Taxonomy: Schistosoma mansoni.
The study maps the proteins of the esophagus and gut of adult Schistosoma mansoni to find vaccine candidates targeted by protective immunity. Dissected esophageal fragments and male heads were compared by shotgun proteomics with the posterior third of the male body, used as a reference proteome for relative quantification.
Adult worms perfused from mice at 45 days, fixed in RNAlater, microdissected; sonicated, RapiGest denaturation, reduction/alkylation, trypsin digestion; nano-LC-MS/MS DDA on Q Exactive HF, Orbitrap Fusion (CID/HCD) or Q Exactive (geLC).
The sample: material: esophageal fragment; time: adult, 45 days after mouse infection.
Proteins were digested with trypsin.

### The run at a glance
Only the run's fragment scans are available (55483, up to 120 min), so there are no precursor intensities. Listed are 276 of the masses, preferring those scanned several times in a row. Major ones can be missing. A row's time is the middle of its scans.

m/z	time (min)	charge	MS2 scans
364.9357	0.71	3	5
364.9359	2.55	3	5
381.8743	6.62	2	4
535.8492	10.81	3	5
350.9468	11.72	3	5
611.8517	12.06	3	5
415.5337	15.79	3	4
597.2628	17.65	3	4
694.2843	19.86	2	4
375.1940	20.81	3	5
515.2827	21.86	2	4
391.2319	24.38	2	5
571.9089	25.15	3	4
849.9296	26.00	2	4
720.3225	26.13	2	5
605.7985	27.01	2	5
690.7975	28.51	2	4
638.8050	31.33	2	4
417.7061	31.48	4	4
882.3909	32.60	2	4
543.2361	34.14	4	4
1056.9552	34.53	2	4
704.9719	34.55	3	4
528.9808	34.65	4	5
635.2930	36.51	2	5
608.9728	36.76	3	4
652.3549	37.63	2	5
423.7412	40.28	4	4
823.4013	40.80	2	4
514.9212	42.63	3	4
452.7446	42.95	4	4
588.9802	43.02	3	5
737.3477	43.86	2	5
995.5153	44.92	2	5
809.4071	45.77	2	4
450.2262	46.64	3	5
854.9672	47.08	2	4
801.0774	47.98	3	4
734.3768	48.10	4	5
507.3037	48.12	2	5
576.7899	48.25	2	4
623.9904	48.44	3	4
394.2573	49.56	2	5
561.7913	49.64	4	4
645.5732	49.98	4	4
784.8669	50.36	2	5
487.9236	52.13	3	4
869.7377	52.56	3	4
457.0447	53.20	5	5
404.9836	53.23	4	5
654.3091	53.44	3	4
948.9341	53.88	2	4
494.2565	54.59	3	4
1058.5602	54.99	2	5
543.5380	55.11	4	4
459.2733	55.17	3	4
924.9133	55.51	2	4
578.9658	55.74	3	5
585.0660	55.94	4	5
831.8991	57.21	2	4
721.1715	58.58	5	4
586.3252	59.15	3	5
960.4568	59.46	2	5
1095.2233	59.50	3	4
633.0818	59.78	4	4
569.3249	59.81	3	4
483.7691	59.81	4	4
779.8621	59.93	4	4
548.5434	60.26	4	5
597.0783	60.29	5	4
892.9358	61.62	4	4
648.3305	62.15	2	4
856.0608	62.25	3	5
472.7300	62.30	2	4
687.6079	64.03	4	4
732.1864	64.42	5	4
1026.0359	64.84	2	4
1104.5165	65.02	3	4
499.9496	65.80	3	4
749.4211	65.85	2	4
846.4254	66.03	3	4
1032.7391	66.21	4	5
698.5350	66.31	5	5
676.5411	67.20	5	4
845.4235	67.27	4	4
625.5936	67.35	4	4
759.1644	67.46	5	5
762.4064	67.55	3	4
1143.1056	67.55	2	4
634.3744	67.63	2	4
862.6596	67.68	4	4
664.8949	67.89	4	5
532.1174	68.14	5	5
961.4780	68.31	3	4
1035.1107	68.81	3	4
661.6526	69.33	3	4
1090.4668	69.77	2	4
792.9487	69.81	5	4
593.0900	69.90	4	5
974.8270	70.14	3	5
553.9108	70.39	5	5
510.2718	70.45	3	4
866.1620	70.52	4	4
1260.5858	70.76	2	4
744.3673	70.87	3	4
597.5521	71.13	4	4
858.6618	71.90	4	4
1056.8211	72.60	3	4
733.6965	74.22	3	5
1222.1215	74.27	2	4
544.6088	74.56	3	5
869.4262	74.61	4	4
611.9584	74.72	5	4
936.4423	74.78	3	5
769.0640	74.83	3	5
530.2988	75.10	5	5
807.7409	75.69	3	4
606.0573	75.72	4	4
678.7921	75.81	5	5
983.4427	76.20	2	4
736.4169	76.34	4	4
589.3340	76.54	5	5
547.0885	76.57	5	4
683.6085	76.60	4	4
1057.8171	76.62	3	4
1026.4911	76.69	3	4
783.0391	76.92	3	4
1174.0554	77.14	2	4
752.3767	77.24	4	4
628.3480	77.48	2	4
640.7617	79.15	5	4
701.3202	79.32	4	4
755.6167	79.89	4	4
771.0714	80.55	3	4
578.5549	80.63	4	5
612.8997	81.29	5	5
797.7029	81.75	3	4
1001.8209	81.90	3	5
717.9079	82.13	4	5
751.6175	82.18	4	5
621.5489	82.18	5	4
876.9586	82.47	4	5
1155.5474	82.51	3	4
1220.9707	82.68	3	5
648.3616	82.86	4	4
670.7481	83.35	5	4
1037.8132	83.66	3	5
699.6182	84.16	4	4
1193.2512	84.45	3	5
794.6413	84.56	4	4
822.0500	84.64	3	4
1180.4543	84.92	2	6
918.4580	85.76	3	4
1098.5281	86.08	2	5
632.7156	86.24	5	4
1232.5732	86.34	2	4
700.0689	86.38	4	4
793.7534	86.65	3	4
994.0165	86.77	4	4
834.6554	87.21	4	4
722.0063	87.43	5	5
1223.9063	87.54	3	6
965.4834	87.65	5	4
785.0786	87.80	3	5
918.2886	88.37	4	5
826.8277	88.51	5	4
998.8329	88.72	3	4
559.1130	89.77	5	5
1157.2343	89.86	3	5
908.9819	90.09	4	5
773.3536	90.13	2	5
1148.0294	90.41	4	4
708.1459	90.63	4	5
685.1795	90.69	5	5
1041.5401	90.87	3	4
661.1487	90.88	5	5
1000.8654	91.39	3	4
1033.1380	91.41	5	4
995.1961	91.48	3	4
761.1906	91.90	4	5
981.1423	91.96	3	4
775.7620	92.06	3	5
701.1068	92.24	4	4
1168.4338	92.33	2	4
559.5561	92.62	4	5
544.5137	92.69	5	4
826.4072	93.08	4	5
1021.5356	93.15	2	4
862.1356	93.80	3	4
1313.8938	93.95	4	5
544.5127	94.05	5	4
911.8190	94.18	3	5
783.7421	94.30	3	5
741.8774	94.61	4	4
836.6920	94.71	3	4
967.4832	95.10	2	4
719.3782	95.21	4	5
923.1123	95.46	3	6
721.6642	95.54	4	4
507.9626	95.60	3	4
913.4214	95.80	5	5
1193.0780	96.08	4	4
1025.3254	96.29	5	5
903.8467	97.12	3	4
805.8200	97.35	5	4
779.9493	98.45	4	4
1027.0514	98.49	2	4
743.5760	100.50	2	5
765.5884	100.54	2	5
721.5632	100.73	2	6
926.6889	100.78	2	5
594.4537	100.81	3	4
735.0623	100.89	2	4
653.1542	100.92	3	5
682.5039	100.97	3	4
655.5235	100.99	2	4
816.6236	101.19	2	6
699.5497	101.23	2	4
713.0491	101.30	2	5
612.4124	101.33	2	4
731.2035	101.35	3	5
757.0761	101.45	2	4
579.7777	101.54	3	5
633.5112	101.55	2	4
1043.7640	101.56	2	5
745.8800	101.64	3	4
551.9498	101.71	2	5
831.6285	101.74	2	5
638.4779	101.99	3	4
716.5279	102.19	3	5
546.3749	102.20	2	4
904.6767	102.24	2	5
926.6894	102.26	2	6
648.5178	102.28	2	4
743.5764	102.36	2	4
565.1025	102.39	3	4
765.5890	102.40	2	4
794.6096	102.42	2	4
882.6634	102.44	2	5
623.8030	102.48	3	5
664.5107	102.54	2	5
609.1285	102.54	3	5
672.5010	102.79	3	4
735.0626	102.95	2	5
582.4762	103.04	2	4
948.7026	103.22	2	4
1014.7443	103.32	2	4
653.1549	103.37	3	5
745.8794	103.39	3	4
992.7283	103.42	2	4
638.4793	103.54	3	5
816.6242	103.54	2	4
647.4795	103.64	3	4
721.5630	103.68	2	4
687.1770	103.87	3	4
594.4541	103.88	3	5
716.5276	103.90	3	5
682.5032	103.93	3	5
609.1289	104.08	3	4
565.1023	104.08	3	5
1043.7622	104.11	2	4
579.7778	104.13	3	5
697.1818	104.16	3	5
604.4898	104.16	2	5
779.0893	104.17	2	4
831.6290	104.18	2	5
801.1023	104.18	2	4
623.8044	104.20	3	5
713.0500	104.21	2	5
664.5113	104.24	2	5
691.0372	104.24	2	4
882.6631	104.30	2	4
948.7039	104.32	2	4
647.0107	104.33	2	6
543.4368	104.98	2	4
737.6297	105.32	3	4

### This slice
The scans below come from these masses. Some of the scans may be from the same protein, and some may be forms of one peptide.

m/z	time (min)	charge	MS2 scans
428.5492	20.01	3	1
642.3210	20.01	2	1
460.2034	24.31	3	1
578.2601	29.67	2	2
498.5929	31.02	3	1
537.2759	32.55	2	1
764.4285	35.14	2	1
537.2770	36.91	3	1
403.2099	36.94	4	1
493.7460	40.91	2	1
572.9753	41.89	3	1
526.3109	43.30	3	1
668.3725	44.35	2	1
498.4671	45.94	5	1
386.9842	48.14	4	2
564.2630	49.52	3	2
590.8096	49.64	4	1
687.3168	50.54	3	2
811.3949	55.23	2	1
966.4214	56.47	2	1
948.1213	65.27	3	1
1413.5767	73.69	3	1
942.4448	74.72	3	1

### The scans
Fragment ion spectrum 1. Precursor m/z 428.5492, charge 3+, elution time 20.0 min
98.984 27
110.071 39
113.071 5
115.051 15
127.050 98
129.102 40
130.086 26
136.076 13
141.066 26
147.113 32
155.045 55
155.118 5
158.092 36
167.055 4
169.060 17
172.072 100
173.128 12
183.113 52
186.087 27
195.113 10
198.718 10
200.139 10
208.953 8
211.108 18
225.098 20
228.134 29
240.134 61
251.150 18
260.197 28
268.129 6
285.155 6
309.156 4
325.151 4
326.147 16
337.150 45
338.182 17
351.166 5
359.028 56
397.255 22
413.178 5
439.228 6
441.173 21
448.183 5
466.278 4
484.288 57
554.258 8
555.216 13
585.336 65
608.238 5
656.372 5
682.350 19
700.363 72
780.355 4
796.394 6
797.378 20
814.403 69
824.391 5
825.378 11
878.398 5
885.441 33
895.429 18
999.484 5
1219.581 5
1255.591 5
Best match: GNLNANDTSHIK, secure
What each peak is: 172.072 (b2), 700.363 (y6), 814.403 (y7), 585.336 (y5), 484.288 (y4), 155.045 (b2-NH3), 129.102 (y1-H2O), 110.071 (imm H), 158.092 (internal NA-CO), 885.441 (y8), 147.113 (y1), 228.134 (internal NL), 260.197 (y2), 186.087 (internal NA), 130.086 (y1-NH3), 397.255 (y3), 441.173 (internal DTSH), 797.378 (y7-NH3), 225.098 (internal SH), 682.350 (y6-H2O), 251.150 (internal HI), 338.182 (internal SHI), 326.147 (internal TSH), 200.139 (internal NL-CO), 796.394 (y7-H2O), 268.129 (b3-NH3), 439.228 (internal TSHI), 285.155 (b3), 999.484 (y9), 466.278 (y4-H2O)

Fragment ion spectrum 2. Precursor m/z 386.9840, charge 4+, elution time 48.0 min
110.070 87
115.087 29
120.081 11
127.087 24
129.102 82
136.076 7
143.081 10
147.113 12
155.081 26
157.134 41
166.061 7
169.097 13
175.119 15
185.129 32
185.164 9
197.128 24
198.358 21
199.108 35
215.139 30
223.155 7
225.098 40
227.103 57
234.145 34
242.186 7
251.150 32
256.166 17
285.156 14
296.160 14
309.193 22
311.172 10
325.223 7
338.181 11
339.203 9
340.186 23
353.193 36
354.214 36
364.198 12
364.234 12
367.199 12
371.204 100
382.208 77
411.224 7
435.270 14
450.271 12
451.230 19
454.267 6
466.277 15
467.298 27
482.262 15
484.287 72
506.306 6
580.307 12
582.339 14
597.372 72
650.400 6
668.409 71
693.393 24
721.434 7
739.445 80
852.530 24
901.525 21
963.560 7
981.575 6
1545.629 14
Best match: LKGPAPELAALIHSK, secure
What each peak is: 371.204 (y3), 110.070 (imm H), 129.102 (y1-H2O), 739.445 (y7), 484.287 (y4), 597.372 (y5), 668.409 (y6), 227.103 (internal PE), 157.134 (internal LA-CO), 225.098 (internal HS), 354.214 (internal KGPA), 353.193 (y3-H2O), 199.108 (internal PE-CO), 234.145 (y2), 185.129 (internal LA), 251.150 (internal IH), 115.087 (internal AA-CO), 467.298 (b5), 155.081 (internal GP), 127.087 (internal GP-CO), 693.393 (b7), 852.530 (y8), 340.186 (internal PEL), 256.166 (internal LAA), 482.262 (internal PELAA), 466.277 (y4-H2O), 435.270 (internal ALIH), 169.097 (internal PA), 147.113 (y1), 364.234 (internal LIH), 450.271 (b5-NH3), 338.181 (internal IHS), 143.081 (internal AA), 223.155 (internal IH-CO), 721.434 (y7-H2O), 411.224 (internal APEL), 963.560 (y9-H2O), 242.186 (b2), 981.575 (y9), 650.400 (y6-H2O)

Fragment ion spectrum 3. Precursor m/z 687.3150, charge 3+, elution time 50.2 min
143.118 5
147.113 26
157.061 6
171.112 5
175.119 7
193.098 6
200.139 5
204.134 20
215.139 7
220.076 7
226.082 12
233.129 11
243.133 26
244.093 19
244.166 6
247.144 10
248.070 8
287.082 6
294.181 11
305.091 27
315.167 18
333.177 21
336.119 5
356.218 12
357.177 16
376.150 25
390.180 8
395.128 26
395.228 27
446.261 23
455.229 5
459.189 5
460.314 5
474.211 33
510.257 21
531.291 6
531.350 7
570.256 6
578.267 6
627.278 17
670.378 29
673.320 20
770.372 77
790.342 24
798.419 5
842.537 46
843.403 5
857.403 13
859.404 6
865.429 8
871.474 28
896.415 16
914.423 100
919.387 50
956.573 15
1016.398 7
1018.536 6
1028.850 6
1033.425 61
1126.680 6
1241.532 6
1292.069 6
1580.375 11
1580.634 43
Best match: KYYDGYENIGSPYDTFK, secure
What each peak is: 914.423 (y8), 770.372 (y6), 1033.425 (b8), 919.387 (b7), 395.228 (y3), 147.113 (y1), 376.150 (internal PYD), 790.342 (b6), 510.257 (y4), 673.320 (y5), 244.093 (internal EN), 627.278 (b5), 896.415 (y8-H2O), 357.177 (internal ENI), 857.403 (y7), 226.082 (internal EN-H2O), 294.181 (y2), 1016.398 (b8-NH3), 570.256 (b4), 143.118 (internal IG-CO), 455.229 (b3), 171.112 (internal IG), 336.119 (internal YDG)

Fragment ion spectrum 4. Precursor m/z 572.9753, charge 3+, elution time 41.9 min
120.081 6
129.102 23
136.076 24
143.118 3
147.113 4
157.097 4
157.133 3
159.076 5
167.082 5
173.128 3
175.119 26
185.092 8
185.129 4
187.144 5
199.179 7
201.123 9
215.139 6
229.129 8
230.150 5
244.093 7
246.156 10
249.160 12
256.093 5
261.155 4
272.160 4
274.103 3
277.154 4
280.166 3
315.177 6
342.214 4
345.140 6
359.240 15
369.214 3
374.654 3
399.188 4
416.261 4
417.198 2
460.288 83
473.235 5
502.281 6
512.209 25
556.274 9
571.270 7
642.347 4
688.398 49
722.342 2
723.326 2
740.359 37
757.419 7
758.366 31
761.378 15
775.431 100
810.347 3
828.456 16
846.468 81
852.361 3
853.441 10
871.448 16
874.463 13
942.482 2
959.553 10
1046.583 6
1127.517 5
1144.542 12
Best match: TKDQTPSIASDITIAR, secure
What each peak is: 775.431 (y7), 460.288 (y4), 846.468 (y8), 688.398 (y6), 740.359 (b7-H2O), 758.366 (b7), 175.119 (y1), 828.456 (y8-H2O), 871.448 (b8), 359.240 (y3), 1144.542 (b11), 246.156 (y2), 959.553 (y9), 853.441 (b8-H2O), 201.123 (internal SI), 556.274 (b5-H2O), 185.092 (internal PS), 229.129 (y2-NH3), 244.093 (internal DQ), 757.419 (y7-H2O), 571.270 (internal PSIASD), 215.139 (internal IT), 1046.583 (y10), 345.140 (internal DQT), 230.150 (b2), 159.076 (internal AS), 167.082 (internal PS-H2O), 256.093 (internal ASD-H2O), 473.235 (b4), 187.144 (internal IT-CO), 1127.517 (b11-NH3), 272.160 (internal SIA), 342.214 (y3-NH3), 185.129 (internal IA), 157.097 (internal PS-CO), 157.133 (internal IA-CO), 369.214 (internal PSIA), 173.128 (internal SI-CO), 274.103 (internal ASD), 942.482 (b9), 417.198 (internal SDIT)

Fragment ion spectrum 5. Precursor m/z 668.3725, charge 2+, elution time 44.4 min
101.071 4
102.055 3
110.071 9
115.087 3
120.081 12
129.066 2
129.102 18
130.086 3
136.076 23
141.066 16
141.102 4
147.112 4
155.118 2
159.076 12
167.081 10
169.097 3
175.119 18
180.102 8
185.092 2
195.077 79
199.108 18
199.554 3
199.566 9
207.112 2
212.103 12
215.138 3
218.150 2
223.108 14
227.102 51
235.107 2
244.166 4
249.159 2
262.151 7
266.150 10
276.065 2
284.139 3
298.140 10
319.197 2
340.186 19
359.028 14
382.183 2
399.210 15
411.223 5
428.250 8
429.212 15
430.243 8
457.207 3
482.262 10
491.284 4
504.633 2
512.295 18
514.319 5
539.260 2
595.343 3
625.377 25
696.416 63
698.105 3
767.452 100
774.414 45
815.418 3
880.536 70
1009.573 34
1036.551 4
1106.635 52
Best match: GTAPEIAAIIHSR, secure
What each peak is: 767.452 (y7), 880.536 (y8), 696.416 (y6), 1106.635 (y10), 227.102 (internal PE), 1009.573 (y9), 625.377 (y5), 340.186 (internal PEI), 199.108 (internal PE-CO), 512.295 (y4), 175.119 (y1), 141.066 (b2-H2O), 399.210 (y3), 159.076 (b2), 212.103 (b3-H2O), 482.262 (internal PEIAA), 298.140 (internal APE), 110.071 (imm H), 262.151 (y2), 411.223 (internal APEI), 141.102 (internal AP-CO), 169.097 (internal AP), 102.055 (imm E), 595.343 (internal PEIAAI), 382.183 (y3-NH3)

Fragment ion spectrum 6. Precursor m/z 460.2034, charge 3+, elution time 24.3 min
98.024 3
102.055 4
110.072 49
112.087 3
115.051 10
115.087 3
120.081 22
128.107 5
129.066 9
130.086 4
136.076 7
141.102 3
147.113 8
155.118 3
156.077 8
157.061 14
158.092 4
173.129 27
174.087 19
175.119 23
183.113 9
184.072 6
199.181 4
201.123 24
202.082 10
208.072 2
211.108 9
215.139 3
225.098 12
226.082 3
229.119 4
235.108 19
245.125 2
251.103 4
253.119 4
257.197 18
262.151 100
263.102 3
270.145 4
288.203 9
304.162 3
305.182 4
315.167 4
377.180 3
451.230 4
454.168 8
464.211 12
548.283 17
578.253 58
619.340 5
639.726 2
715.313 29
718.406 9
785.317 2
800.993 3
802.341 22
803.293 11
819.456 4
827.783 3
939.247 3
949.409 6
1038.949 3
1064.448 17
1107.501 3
Best match: NSIDFSHNSDSR, secure
What each peak is: 262.151 (y2), 578.253 (y5), 110.072 (imm H), 715.313 (y6), 173.129 (internal SI-CO), 201.123 (internal SI), 175.119 (y1), 120.081 (imm F), 802.341 (y7), 174.087 (a2), 235.108 (internal FS), 1064.448 (y9), 225.098 (internal SH), 464.211 (y4), 202.082 (b2), 183.113 (internal SI-H2O), 454.168 (internal HNSD), 949.409 (y8), 184.072 (b2-H2O), 158.092 (y1-NH3), 229.119 (internal ID), 315.167 (b3), 112.087 (imm R-NH3), 377.180 (y3), 263.102 (internal DF), 785.317 (y7-NH3), 245.125 (y2-NH3)

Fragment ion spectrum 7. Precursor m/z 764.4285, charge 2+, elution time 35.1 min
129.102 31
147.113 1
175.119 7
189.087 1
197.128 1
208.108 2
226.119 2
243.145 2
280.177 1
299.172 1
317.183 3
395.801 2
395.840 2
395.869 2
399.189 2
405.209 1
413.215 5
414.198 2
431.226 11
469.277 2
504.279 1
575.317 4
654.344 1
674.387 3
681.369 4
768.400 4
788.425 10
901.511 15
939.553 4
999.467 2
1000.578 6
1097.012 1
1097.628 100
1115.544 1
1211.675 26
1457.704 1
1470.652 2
Best match: STKNPVINVAVTER, secure
What each peak is: 1097.628 (y10), 1211.675 (y11), 901.511 (y8), 431.226 (b4), 788.425 (y7), 175.119 (y1), 1000.578 (y9), 413.215 (b4-H2O), 575.317 (y5), 674.387 (y6), 317.183 (b3), 414.198 (b4-NH3), 243.145 (internal KN), 405.209 (y3), 504.279 (y4), 189.087 (b2), 197.128 (internal PV), 299.172 (b3-H2O)

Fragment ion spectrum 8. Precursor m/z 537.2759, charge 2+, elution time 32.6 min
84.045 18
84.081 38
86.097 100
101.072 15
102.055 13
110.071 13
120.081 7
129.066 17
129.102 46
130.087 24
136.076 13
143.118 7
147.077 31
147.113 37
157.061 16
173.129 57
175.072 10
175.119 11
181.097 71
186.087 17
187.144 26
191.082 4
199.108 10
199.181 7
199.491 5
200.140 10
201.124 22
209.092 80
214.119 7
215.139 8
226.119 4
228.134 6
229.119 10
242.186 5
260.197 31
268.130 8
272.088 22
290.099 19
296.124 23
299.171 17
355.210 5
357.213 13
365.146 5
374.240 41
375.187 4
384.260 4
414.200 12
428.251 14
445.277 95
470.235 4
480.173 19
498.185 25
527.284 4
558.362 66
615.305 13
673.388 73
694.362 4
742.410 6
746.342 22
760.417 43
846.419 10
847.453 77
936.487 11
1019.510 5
Best match: EPSSDIANLK, secure
What each peak is: 86.097 (imm L/I), 445.277 (y4), 209.092 (b2-H2O), 847.453 (y8), 673.388 (y6), 558.362 (y5), 129.102 (y1-H2O), 760.417 (y7), 374.240 (y3), 84.081 (imm K-NH3), 147.113 (y1), 260.197 (y2), 147.077 (internal SS-CO), 498.185 (b5-H2O), 130.087 (y1-NH3), 296.124 (b3-H2O), 272.088 (internal SSD-H2O), 201.124 (internal DI-CO), 290.099 (internal SSD), 84.045 (imm E-H2O), 299.171 (internal IAN), 186.087 (internal AN), 157.061 (internal SS-H2O), 428.251 (y4-NH3), 357.213 (y3-NH3), 102.055 (a1), 414.200 (internal DIAN), 200.140 (internal NL-CO), 229.119 (internal DI), 199.108 (a2), 175.072 (internal SS), 228.134 (internal NL), 742.410 (y7-H2O), 242.186 (y2-H2O)

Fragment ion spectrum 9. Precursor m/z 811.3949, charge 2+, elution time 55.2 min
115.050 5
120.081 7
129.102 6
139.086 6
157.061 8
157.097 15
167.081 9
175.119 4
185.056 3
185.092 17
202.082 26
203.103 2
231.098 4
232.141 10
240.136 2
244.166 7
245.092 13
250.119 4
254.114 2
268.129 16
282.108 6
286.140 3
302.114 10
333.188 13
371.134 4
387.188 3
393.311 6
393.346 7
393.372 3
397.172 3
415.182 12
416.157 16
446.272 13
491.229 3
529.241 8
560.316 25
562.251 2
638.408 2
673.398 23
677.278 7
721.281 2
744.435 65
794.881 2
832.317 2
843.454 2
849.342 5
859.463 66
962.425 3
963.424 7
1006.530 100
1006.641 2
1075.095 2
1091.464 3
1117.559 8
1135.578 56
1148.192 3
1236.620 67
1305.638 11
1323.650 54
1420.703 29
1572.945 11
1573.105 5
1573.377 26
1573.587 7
Best match: SNPSTEFDALNLTGR, secure
What each peak is: 1006.530 (y9), 1236.620 (y11), 859.463 (y8), 744.435 (y7), 1135.578 (y10), 1323.650 (y12), 1420.703 (y13), 202.082 (b2), 560.316 (y5), 673.398 (y6), 185.092 (internal PS), 268.129 (internal PST-H2O), 157.097 (internal PS-CO), 446.272 (y4), 333.188 (y3), 415.182 (internal PSTE), 1305.638 (y12-H2O), 232.141 (y2), 167.081 (internal PS-H2O), 1117.559 (y10-H2O), 120.081 (imm F), 677.278 (internal PSTEFD), 282.108 (b3-NH3), 175.119 (y1), 231.098 (internal TE), 286.140 (internal PST), 185.056 (b2-NH3), 203.103 (internal TE-CO), 562.251 (internal PSTEF)

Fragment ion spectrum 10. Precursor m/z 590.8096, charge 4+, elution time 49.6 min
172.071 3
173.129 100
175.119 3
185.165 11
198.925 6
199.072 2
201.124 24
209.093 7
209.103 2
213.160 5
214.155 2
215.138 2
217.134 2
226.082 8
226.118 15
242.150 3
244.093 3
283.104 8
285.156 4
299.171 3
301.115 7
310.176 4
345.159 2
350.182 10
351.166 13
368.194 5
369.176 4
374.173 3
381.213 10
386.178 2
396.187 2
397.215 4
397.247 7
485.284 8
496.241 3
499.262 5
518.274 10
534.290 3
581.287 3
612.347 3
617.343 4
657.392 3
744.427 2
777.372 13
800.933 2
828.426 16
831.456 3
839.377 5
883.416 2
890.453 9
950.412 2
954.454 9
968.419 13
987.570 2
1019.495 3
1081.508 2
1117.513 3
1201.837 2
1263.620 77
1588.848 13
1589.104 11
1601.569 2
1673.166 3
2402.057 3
Best match: TVENGIQINKPFELC(cam)VHAYK, probable
What each peak is: 173.129 (a2), 1263.620 (y10), 201.124 (b2), 777.372 (y6), 381.213 (y3), 518.274 (y4), 890.453 (y7), 226.082 (internal EN-H2O), 283.104 (internal ENG-H2O), 301.115 (internal ENG), 310.176 (y2), 285.156 (internal NGI), 617.343 (y5), 1019.495 (y8), 172.071 (internal NG), 374.173 (internal PFE), 244.093 (internal EN), 242.150 (internal IQ), 299.171 (internal GIQ), 214.155 (internal IQ-CO), 209.103 (internal HA)

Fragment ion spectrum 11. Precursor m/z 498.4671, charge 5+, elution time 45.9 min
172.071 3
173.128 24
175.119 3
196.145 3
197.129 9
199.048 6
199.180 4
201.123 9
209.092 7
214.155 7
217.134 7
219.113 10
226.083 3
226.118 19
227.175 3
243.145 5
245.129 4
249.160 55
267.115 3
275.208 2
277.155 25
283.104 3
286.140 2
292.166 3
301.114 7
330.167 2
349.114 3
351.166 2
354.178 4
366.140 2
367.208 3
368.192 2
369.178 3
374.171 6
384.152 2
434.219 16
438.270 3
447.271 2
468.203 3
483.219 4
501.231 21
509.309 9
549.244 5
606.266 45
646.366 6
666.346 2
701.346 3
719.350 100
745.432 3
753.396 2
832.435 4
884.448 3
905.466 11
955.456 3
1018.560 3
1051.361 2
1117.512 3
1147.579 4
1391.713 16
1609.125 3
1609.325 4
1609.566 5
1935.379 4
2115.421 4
Compared with scan 10, this peptide measures about 128.09 Da heavier. Recurring here: that scan's b2. Shifted by that mass: that scan's y2 to 438.270 (y3 here), y3 to 509.309 (y4 here), y4 to 646.366 (y5 here), y5 to 745.432 (y6 here), y6 to 905.466 (y7 here).
Best match: TVENGIQINKPFELC(cam)VHAYKK, secure
What each peak is: 173.128 (a2), 501.231 (b5), 1391.713 (y11), 905.466 (y7), 509.309 (y4), 201.123 (b2), 301.114 (internal ENG), 374.171 (internal PFE), 646.366 (y5), 483.219 (b5-H2O), 1018.560 (y8), 438.270 (y3), 283.104 (internal ENG-H2O), 745.432 (y6), 468.203 (internal C(cam)VHA), 275.208 (y2), 330.167 (b3)

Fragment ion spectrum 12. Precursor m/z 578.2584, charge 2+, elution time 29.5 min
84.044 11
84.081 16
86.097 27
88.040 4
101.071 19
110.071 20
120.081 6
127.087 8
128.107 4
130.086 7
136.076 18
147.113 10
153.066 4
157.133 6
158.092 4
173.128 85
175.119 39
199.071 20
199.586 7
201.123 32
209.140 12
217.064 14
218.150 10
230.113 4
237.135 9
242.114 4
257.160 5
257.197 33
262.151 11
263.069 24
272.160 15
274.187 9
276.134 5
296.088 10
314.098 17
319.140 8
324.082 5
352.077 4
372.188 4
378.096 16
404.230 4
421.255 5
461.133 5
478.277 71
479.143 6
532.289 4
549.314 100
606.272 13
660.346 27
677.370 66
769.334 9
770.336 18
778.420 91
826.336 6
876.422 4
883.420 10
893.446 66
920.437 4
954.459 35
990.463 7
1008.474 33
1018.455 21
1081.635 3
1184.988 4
Best match: M(ox)DDTQAGFVR, secure
What each peak is: 549.314 (y5), 778.420 (y7), 478.277 (y4), 677.370 (y6), 893.446 (y8), 175.119 (y1), 1008.474 (y9), 660.346 (y6-NH3), 263.069 (b2), 199.071 (b2-CH4SO), 101.071 (imm Q), 314.098 (b3-CH4SO), 378.096 (b3), 84.044 (imm Q-NH3), 274.187 (y2), 990.463 (y9-H2O), 120.081 (imm F), 479.143 (b4), 421.255 (y3), 461.133 (b4-H2O), 257.160 (y2-NH3), 276.134 (internal AGF), 404.230 (y3-NH3), 88.040 (imm D), 876.422 (y8-NH3), 158.092 (y1-NH3), 230.113 (internal TQ), 532.289 (y5-NH3)

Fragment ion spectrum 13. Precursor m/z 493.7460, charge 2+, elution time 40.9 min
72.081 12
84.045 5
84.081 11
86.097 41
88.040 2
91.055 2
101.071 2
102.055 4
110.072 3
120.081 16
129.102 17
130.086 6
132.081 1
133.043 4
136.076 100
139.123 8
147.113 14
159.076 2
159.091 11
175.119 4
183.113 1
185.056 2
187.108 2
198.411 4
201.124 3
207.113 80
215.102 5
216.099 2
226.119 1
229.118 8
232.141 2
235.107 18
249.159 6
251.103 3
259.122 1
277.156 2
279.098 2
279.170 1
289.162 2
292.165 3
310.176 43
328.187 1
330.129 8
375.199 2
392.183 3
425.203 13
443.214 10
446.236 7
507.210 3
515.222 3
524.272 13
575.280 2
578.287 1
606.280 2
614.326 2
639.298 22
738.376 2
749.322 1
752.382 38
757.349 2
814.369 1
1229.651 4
Best match: AYLDVDYK, secure
What each peak is: 136.076 (imm Y), 207.113 (a2), 310.176 (y2), 86.097 (imm L/I), 752.382 (y6), 639.298 (y5), 235.107 (b2), 129.102 (y1-H2O), 147.113 (y1), 425.203 (y3), 524.272 (y4), 72.081 (imm V), 84.081 (imm K-NH3), 443.214 (internal LDVD), 330.129 (internal DVD), 229.118 (internal LD), 249.159 (internal YL-CO), 130.086 (y1-NH3), 215.102 (internal DV), 292.165 (y2-H2O), 392.183 (internal YLD), 201.124 (internal LD-CO), 251.103 (internal DY-CO), 88.040 (imm D), 187.108 (internal DV-CO), 279.098 (internal DY), 277.156 (internal YL), 328.187 (internal LDV)

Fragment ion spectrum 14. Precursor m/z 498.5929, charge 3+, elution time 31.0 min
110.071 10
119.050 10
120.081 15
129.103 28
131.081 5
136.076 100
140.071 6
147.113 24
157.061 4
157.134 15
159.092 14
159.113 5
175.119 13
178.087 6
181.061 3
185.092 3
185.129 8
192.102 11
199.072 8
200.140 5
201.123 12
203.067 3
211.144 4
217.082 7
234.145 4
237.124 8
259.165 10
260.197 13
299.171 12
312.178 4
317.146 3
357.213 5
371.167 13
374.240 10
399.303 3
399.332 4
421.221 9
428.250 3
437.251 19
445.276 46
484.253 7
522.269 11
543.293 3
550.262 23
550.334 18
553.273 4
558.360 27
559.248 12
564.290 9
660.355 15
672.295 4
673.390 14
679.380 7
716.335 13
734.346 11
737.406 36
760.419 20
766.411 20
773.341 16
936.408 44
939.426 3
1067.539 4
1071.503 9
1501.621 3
Compared with scan 8, this peptide measures about 420.22 Da heavier. Shared peaks include that scan's y1, y2, y3, y4, y5, y6 and y7.
Best match: YTREPSSDIANLK, secure
What each peak is: 136.076 (imm Y), 445.276 (y4), 936.408 (b8), 129.103 (y1-H2O), 558.360 (y5), 147.113 (y1), 550.262 (b4), 760.419 (y7), 157.134 (internal IA-CO), 673.390 (y6), 716.335 (b6-H2O), 260.197 (y2), 299.171 (internal IAN), 734.346 (b6), 522.269 (a4), 374.240 (y3), 421.221 (b3), 185.129 (internal IA), 237.124 (a2), 484.253 (internal TREP), 357.213 (y3-NH3), 203.067 (internal SD), 185.092 (internal PS), 428.250 (y4-NH3)

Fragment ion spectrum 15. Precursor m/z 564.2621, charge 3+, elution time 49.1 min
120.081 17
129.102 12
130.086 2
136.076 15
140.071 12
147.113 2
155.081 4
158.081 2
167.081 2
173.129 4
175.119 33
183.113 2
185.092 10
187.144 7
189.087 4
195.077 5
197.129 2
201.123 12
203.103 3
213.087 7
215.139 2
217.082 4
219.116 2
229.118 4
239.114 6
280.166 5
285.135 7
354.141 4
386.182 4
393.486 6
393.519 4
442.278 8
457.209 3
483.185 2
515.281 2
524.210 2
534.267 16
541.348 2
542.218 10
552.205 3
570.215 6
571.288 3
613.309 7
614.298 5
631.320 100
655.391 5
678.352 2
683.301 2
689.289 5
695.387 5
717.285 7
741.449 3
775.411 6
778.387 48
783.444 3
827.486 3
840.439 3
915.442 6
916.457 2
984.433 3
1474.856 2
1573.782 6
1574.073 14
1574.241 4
Best match: ETLSEDTHFPPFDR, probable
What each peak is: 631.320 (y5), 778.387 (y6), 175.119 (y1), 120.081 (imm F), 534.267 (y4), 201.123 (internal LS), 285.135 (internal HF), 213.087 (b2-H2O), 187.144 (internal TL-CO), 613.309 (y5-H2O), 915.442 (y7), 239.114 (internal TH), 614.298 (y5-NH3), 354.141 (internal DTH), 173.129 (internal LS-CO), 217.082 (internal SE), 386.182 (internal THF), 189.087 (internal SE-CO), 457.209 (internal PPFD), 203.103 (a2), 483.185 (internal EDTH), 197.129 (internal TL-H2O), 183.113 (internal LS-H2O), 215.139 (internal TL)

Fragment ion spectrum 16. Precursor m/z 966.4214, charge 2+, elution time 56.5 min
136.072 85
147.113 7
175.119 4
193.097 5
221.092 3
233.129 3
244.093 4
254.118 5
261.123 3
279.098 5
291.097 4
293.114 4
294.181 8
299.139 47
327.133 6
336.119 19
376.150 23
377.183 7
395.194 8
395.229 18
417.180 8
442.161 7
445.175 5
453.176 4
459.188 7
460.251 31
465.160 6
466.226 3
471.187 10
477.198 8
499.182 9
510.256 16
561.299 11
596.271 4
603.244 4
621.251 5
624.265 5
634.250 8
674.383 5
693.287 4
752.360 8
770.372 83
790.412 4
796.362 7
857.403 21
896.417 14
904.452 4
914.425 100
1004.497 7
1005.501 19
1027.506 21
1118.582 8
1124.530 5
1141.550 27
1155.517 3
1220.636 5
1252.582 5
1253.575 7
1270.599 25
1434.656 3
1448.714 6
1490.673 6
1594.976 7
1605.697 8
Against scan 3, this peptide measures about 128.09 Da lighter. The peaks in common include scan 3's y1, y2, y3, y4, y6, y7 and y8. Shifted by that mass: scan 3's b3 to 327.133 (b2 here), b4 to 442.161 (b3 here), b5 to 499.182 (b4 here).
Best match: YYDGYENIGSPYDTFK, secure
What each peak is: 914.425 (y8), 770.372 (y6), 299.139 (a2), 1141.550 (y10), 1270.599 (y11), 376.150 (internal PYD), 1027.506 (y9), 857.403 (y7), 336.119 (internal YDG), 395.229 (y3), 510.256 (y4), 896.417 (y8-H2O), 471.187 (a4), 499.182 (b4), 477.198 (internal PYDT), 294.181 (y2), 1605.697 (y14), 752.360 (y6-H2O), 1253.575 (y11-NH3), 147.113 (y1), 442.161 (b3), 465.160 (internal DGYE), 327.133 (b2), 1490.673 (y13), 193.097 (internal GY-CO), 624.265 (internal PYDTF), 1252.582 (y11-H2O), 1124.530 (y10-NH3), 279.098 (internal YD), 244.093 (internal EN), 293.114 (internal YE), 233.129 (internal PY-CO), 261.123 (internal PY), 221.092 (internal GY)

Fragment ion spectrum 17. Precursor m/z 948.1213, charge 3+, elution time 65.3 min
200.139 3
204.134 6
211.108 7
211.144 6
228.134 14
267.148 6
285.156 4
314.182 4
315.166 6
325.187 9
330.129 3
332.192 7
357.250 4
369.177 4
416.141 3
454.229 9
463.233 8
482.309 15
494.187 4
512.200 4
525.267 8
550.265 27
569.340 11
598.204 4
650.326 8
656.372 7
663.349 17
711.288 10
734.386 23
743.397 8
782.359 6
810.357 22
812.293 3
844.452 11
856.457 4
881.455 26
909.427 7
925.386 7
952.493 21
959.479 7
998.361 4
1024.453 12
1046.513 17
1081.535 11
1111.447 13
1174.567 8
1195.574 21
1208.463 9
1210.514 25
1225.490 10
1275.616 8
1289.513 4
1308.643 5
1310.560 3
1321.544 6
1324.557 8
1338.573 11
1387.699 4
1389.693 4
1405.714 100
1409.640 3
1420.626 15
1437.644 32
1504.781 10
Best match: LNGEDVC(cam)GQDHLVPLNEAFALSMQGK, secure
What each peak is: 1405.714 (y13), 1437.644 (b13), 550.265 (y5), 881.455 (y8), 734.386 (y7), 952.493 (y9), 1195.574 (y11), 663.349 (y6), 1420.626 (b13-NH3), 228.134 (b2), 1081.535 (y10), 1338.573 (b12), 1504.781 (y14), 1225.490 (b11), 454.229 (internal PLNE), 325.187 (internal PLN), 1208.463 (b11-NH3), 525.267 (internal PLNEA), 463.233 (y4), 211.108 (b2-NH3), 332.192 (y3), 315.166 (y3-NH3), 1321.544 (b12-NH3), 211.144 (internal PL), 204.134 (y2), 267.148 (b3-H2O), 285.156 (b3), 314.182 (y3-H2O), 512.200 (b5-NH3), 1387.699 (y13-H2O), 1409.640 (a13), 200.139 (a2), 416.141 (internal NGED)

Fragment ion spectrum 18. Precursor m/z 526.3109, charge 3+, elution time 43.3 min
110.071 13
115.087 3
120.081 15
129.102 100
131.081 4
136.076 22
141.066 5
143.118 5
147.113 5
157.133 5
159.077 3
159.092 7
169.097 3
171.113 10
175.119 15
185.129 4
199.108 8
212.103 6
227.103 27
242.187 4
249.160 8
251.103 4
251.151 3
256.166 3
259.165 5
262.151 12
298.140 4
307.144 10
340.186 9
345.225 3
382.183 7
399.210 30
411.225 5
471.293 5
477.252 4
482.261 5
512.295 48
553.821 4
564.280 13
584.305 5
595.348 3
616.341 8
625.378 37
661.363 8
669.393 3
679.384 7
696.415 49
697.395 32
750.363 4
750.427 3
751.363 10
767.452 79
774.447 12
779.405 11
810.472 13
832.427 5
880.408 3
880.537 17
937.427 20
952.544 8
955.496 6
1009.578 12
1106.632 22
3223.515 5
Relative to scan 5, this peptide measures about 241.18 Da heavier. Recurring here: that scan's y3, y4, y5, y6, y7, y8, y9 and y10.
Best match: LKGTAPEIAAIIHSR, probable
What each peak is: 767.452 (y7), 696.415 (y6), 512.295 (y4), 625.378 (y5), 697.395 (b7), 399.210 (y3), 227.103 (internal PE), 1106.632 (y10), 880.537 (y8), 175.119 (y1), 110.071 (imm H), 810.472 (b8), 1009.578 (y9), 262.151 (y2), 340.186 (internal PEI), 952.544 (b10), 199.108 (internal PE-CO), 679.384 (b7-H2O), 382.183 (y3-NH3), 471.293 (b5), 411.225 (internal APEI), 141.066 (internal GT-H2O), 157.133 (internal IA-CO), 482.261 (internal PEIAA), 185.129 (internal IA), 298.140 (internal APE), 242.187 (b2), 131.081 (internal GT-CO), 553.821 (y10 2+), 169.097 (internal AP), 159.077 (internal GT), 669.393 (a7), 256.166 (internal IAA), 251.151 (internal IH), 595.348 (internal PEIAAI), 750.427 (y7-NH3)

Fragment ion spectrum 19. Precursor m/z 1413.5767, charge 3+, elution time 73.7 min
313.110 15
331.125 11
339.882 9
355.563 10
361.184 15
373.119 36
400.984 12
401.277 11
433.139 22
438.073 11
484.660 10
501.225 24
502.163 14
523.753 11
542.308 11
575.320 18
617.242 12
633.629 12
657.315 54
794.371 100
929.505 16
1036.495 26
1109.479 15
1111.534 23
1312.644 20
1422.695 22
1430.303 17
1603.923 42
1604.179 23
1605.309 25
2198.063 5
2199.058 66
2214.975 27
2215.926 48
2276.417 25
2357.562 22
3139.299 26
Best match: (ac)-M(ox)NESFDDQDTEFTYEIPDC(cam)LMDGDYIEIHGVC(cam)HGK, uncertain
What each peak is: 794.371 (y7), 657.315 (y6), 2215.926 (y19), 373.119 (internal PDC(cam)), 1036.495 (y9), 501.225 (y4), 433.139 (b3), 1312.644 (y11), 502.163 (b4-H2O), 617.242 (internal PDC(cam)LM), 331.125 (internal NES)

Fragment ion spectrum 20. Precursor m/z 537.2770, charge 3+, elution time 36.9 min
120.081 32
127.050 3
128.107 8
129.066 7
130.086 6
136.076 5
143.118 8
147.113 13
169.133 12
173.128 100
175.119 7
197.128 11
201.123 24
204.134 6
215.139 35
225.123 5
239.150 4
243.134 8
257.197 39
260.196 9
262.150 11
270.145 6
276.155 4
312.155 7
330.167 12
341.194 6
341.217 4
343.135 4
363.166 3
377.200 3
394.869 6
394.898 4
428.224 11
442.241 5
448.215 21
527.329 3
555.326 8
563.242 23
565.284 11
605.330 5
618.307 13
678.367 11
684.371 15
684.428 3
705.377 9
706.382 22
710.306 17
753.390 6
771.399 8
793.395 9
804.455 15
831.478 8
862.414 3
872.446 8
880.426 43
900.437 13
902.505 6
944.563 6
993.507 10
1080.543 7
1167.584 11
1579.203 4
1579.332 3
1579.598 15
Best match: SIEISSLSDLHSHGK, secure
What each peak is: 173.128 (a2), 880.426 (y8), 201.123 (b2), 147.113 (y1), 330.167 (b3), 1167.584 (y11), 565.284 (y5), 678.367 (y6), 428.224 (y4), 993.507 (y9), 793.395 (y7), 312.155 (b3-H2O), 1080.543 (y10), 341.194 (y3), 753.390 (y14-NH3 2+), 204.134 (y2), 130.086 (y1-NH3), 862.414 (y8-H2O)

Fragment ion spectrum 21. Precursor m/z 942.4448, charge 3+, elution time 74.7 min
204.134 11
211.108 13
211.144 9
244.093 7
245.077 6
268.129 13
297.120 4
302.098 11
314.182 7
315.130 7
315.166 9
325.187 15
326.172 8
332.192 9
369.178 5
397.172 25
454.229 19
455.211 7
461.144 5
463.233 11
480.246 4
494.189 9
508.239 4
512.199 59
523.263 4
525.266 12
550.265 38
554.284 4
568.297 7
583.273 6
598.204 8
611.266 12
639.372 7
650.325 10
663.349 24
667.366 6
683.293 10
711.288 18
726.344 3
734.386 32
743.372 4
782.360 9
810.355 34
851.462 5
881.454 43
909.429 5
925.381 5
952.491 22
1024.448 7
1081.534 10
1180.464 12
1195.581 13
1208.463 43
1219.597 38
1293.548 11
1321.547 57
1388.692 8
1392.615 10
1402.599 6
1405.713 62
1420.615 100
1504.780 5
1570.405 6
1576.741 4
Compared with scan 17, the neutral mass is about 17.03 Da lighter. The peaks in common include scan 17's y6, y7, y8, y9, y10, y11, y13 and y14. Shifted by that mass: scan 17's b2 to 211.108, b3 to 268.129, b11 to 1208.463, b12 to 1321.547, b13 to 1420.615.
Best match: LN(-nh3)GEDVC(cam)GQDHLVPLNEAFALSMQGK, favoured
What each peak is: 1420.615 (b13), 1405.713 (y13), 512.199 (b5), 1321.547 (b12), 881.454 (y8), 1208.463 (b11), 550.265 (y5), 734.386 (y7), 397.172 (b4), 663.349 (y6), 952.491 (y9), 454.229 (internal PLNE), 325.187 (internal PLN), 268.129 (b3), 1195.581 (y11), 211.108 (b2), 1180.464 (a11), 525.266 (internal PLNEA), 611.266 (b6), 1293.548 (a12), 204.134 (y2), 463.233 (y4), 302.098 (internal GED), 1081.534 (y10), 1392.615 (a13), 211.144 (internal PL), 332.192 (y3), 315.166 (y3-NH3), 494.189 (b5-H2O), 1388.692 (y13-NH3), 314.182 (y3-H2O), 244.093 (internal QD), 315.130 (internal NEA), 1402.599 (b13-H2O), 583.273 (a6), 245.077 (internal ED), 1504.780 (y14), 369.178 (a4), 461.144 (internal C(cam)GQD), 297.120 (internal NEA-H2O)

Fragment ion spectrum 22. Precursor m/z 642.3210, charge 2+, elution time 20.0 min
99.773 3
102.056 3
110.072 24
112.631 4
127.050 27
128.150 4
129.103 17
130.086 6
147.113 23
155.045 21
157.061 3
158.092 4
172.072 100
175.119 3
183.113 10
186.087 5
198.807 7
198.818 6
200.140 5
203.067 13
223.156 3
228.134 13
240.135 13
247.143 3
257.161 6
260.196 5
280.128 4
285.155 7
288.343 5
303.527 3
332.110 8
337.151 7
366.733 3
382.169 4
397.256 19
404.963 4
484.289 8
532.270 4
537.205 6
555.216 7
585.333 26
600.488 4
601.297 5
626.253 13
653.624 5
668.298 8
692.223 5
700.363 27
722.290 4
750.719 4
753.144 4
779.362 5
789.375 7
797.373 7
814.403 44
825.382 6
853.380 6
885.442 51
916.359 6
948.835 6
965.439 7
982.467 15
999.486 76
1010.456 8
Same neutral mass as scan 1, in a different charge state and at about the same time. The peaks in common include scan 1's y2, y3, y4, y5, y6, y7, y8 and y9.
Best match: GNLNANDTSHIK, secure
What each peak is: 172.072 (b2), 999.486 (y9), 885.442 (y8), 814.403 (y7), 700.363 (y6), 585.333 (y5), 110.072 (imm H), 147.113 (y1), 155.045 (b2-NH3), 397.256 (y3), 129.103 (y1-H2O), 982.467 (y9-NH3), 228.134 (internal NL), 484.289 (y4), 797.373 (y7-NH3), 285.155 (b3), 130.086 (y1-NH3), 257.161 (a3), 260.196 (y2), 186.087 (internal NA), 200.140 (internal NL-CO), 382.169 (b4-NH3), 158.092 (internal NA-CO)

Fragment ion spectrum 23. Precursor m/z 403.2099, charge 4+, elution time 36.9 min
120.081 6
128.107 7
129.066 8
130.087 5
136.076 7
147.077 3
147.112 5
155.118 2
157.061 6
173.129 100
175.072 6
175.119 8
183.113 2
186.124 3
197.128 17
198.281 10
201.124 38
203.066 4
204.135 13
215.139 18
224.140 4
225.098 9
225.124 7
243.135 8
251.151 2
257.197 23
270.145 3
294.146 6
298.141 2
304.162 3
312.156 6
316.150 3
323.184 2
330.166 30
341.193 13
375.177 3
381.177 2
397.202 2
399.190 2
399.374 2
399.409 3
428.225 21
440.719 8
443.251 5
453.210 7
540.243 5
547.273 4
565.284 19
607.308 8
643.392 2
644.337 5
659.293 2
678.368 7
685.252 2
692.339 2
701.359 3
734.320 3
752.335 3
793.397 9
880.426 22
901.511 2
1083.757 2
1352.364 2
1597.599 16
The same neutral mass as scan 20, at another charge and at about the same time. Recurring here: that scan's y1, y2, y3, y4, y5, y6, y7 and y8.
Best match: SIEISSLSDLHSHGK, secure
What each peak is: 173.129 (a2), 201.124 (b2), 330.166 (b3), 880.426 (y8), 428.225 (y4), 565.284 (y5), 215.139 (internal IE-CO), 341.193 (y3), 204.135 (y2), 225.098 (internal HS), 793.397 (y7), 440.719 (y8 2+), 243.135 (internal IE), 225.124 (internal IE-H2O), 453.210 (internal SDLH), 678.368 (y6), 175.072 (internal SS), 294.146 (y8 3+), 312.156 (b3-H2O), 157.061 (internal SS-H2O), 443.251 (b4), 130.087 (y1-NH3), 147.112 (y1), 547.273 (y5-H2O), 203.066 (internal SD), 316.150 (internal LSD), 147.077 (internal SS-CO), 186.124 (y2-H2O), 323.184 (y3-H2O), 397.202 (y7 2+), 298.141 (internal LSD-H2O), 251.151 (internal LH), 183.113 (b2-H2O)

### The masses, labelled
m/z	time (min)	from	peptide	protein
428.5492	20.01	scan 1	GNLNANDTSHIK	Galectin domain-containing protein (A0A3Q0KNB5)
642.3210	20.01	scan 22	GNLNANDTSHIK	Galectin domain-containing protein (A0A3Q0KNB5)
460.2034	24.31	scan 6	NSIDFSHNSDSR	Galectin domain-containing protein (A0A3Q0KNB5)
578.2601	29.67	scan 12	M(ox)DDTQAGFVR	Galectin domain-containing protein (A0A3Q0KNB5)
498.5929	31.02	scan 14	YTREPSSDIANLK	Galectin domain-containing protein (A0A3Q0KNB5)
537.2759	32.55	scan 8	EPSSDIANLK	Galectin domain-containing protein (A0A3Q0KNB5)
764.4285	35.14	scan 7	STKNPVINVAVTER	Galectin domain-containing protein (A0A3Q0KNB5)
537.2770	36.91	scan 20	SIEISSLSDLHSHGK	Galectin domain-containing protein (A0A3Q0KNB5)
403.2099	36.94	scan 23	SIEISSLSDLHSHGK	Galectin domain-containing protein (A0A3Q0KNB5)
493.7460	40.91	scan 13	AYLDVDYK	Galectin domain-containing protein (A0A3Q0KNB5)
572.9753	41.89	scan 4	TKDQTPSIASDITIAR	Galectin domain-containing protein (A0A3Q0KNB5)
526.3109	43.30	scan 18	LKGTAPEIAAIIHSR	Galectin domain-containing protein (A0A3Q0KNB5)
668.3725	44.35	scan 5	GTAPEIAAIIHSR	Galectin domain-containing protein (A0A3Q0KNB5)
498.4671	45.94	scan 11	TVENGIQINKPFELC(cam)VHAYKK	Galectin domain-containing protein (A0A3Q0KNB5)
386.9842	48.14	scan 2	LKGPAPELAALIHSK	Galectin domain-containing protein (A0A3Q0KNB5)
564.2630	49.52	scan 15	ETLSEDTHFPPFDR	Galectin domain-containing protein (A0A3Q0KNB5)
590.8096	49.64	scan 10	TVENGIQINKPFELC(cam)VHAYK	Galectin domain-containing protein (A0A3Q0KNB5)
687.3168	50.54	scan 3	KYYDGYENIGSPYDTFK	Galectin domain-containing protein (A0A3Q0KNB5)
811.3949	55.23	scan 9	SNPSTEFDALNLTGR	Galectin domain-containing protein (A0A3Q0KNB5)
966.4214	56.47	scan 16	YYDGYENIGSPYDTFK	Galectin domain-containing protein (A0A3Q0KNB5)
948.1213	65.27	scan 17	LNGEDVC(cam)GQDHLVPLNEAFALSMQGK	Galectin domain-containing protein (A0A3Q0KNB5)
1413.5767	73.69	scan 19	(ac)-M(ox)NESFDDQDTEFTYEIPDC(cam)LMDGDYIEIHGVC(cam)HGK (uncertain)	Galectin domain-containing protein (A0A3Q0KNB5), if the peptide is right
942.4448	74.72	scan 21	LN(-nh3)GEDVC(cam)GQDHLVPLNEAFALSMQGK (uncertain)	Galectin domain-containing protein (A0A3Q0KNB5), if the peptide is right

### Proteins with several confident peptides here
- Scans 1, 2, 3, 4, 5, 6, 7, 8, 9, 10, 11, 12, 13, 14, 15, 16, 17, 18, 20, 22 and 23: 19 peptides of Galectin domain-containing protein (A0A3Q0KNB5). These scans cover residues 83-103, 109-134, 170-179, 231-238, 253-264, 284-295, 421-450, 470-515, 525-554 and 588-615 of its 1156 residues. Scans 19 and 21 may belong here too.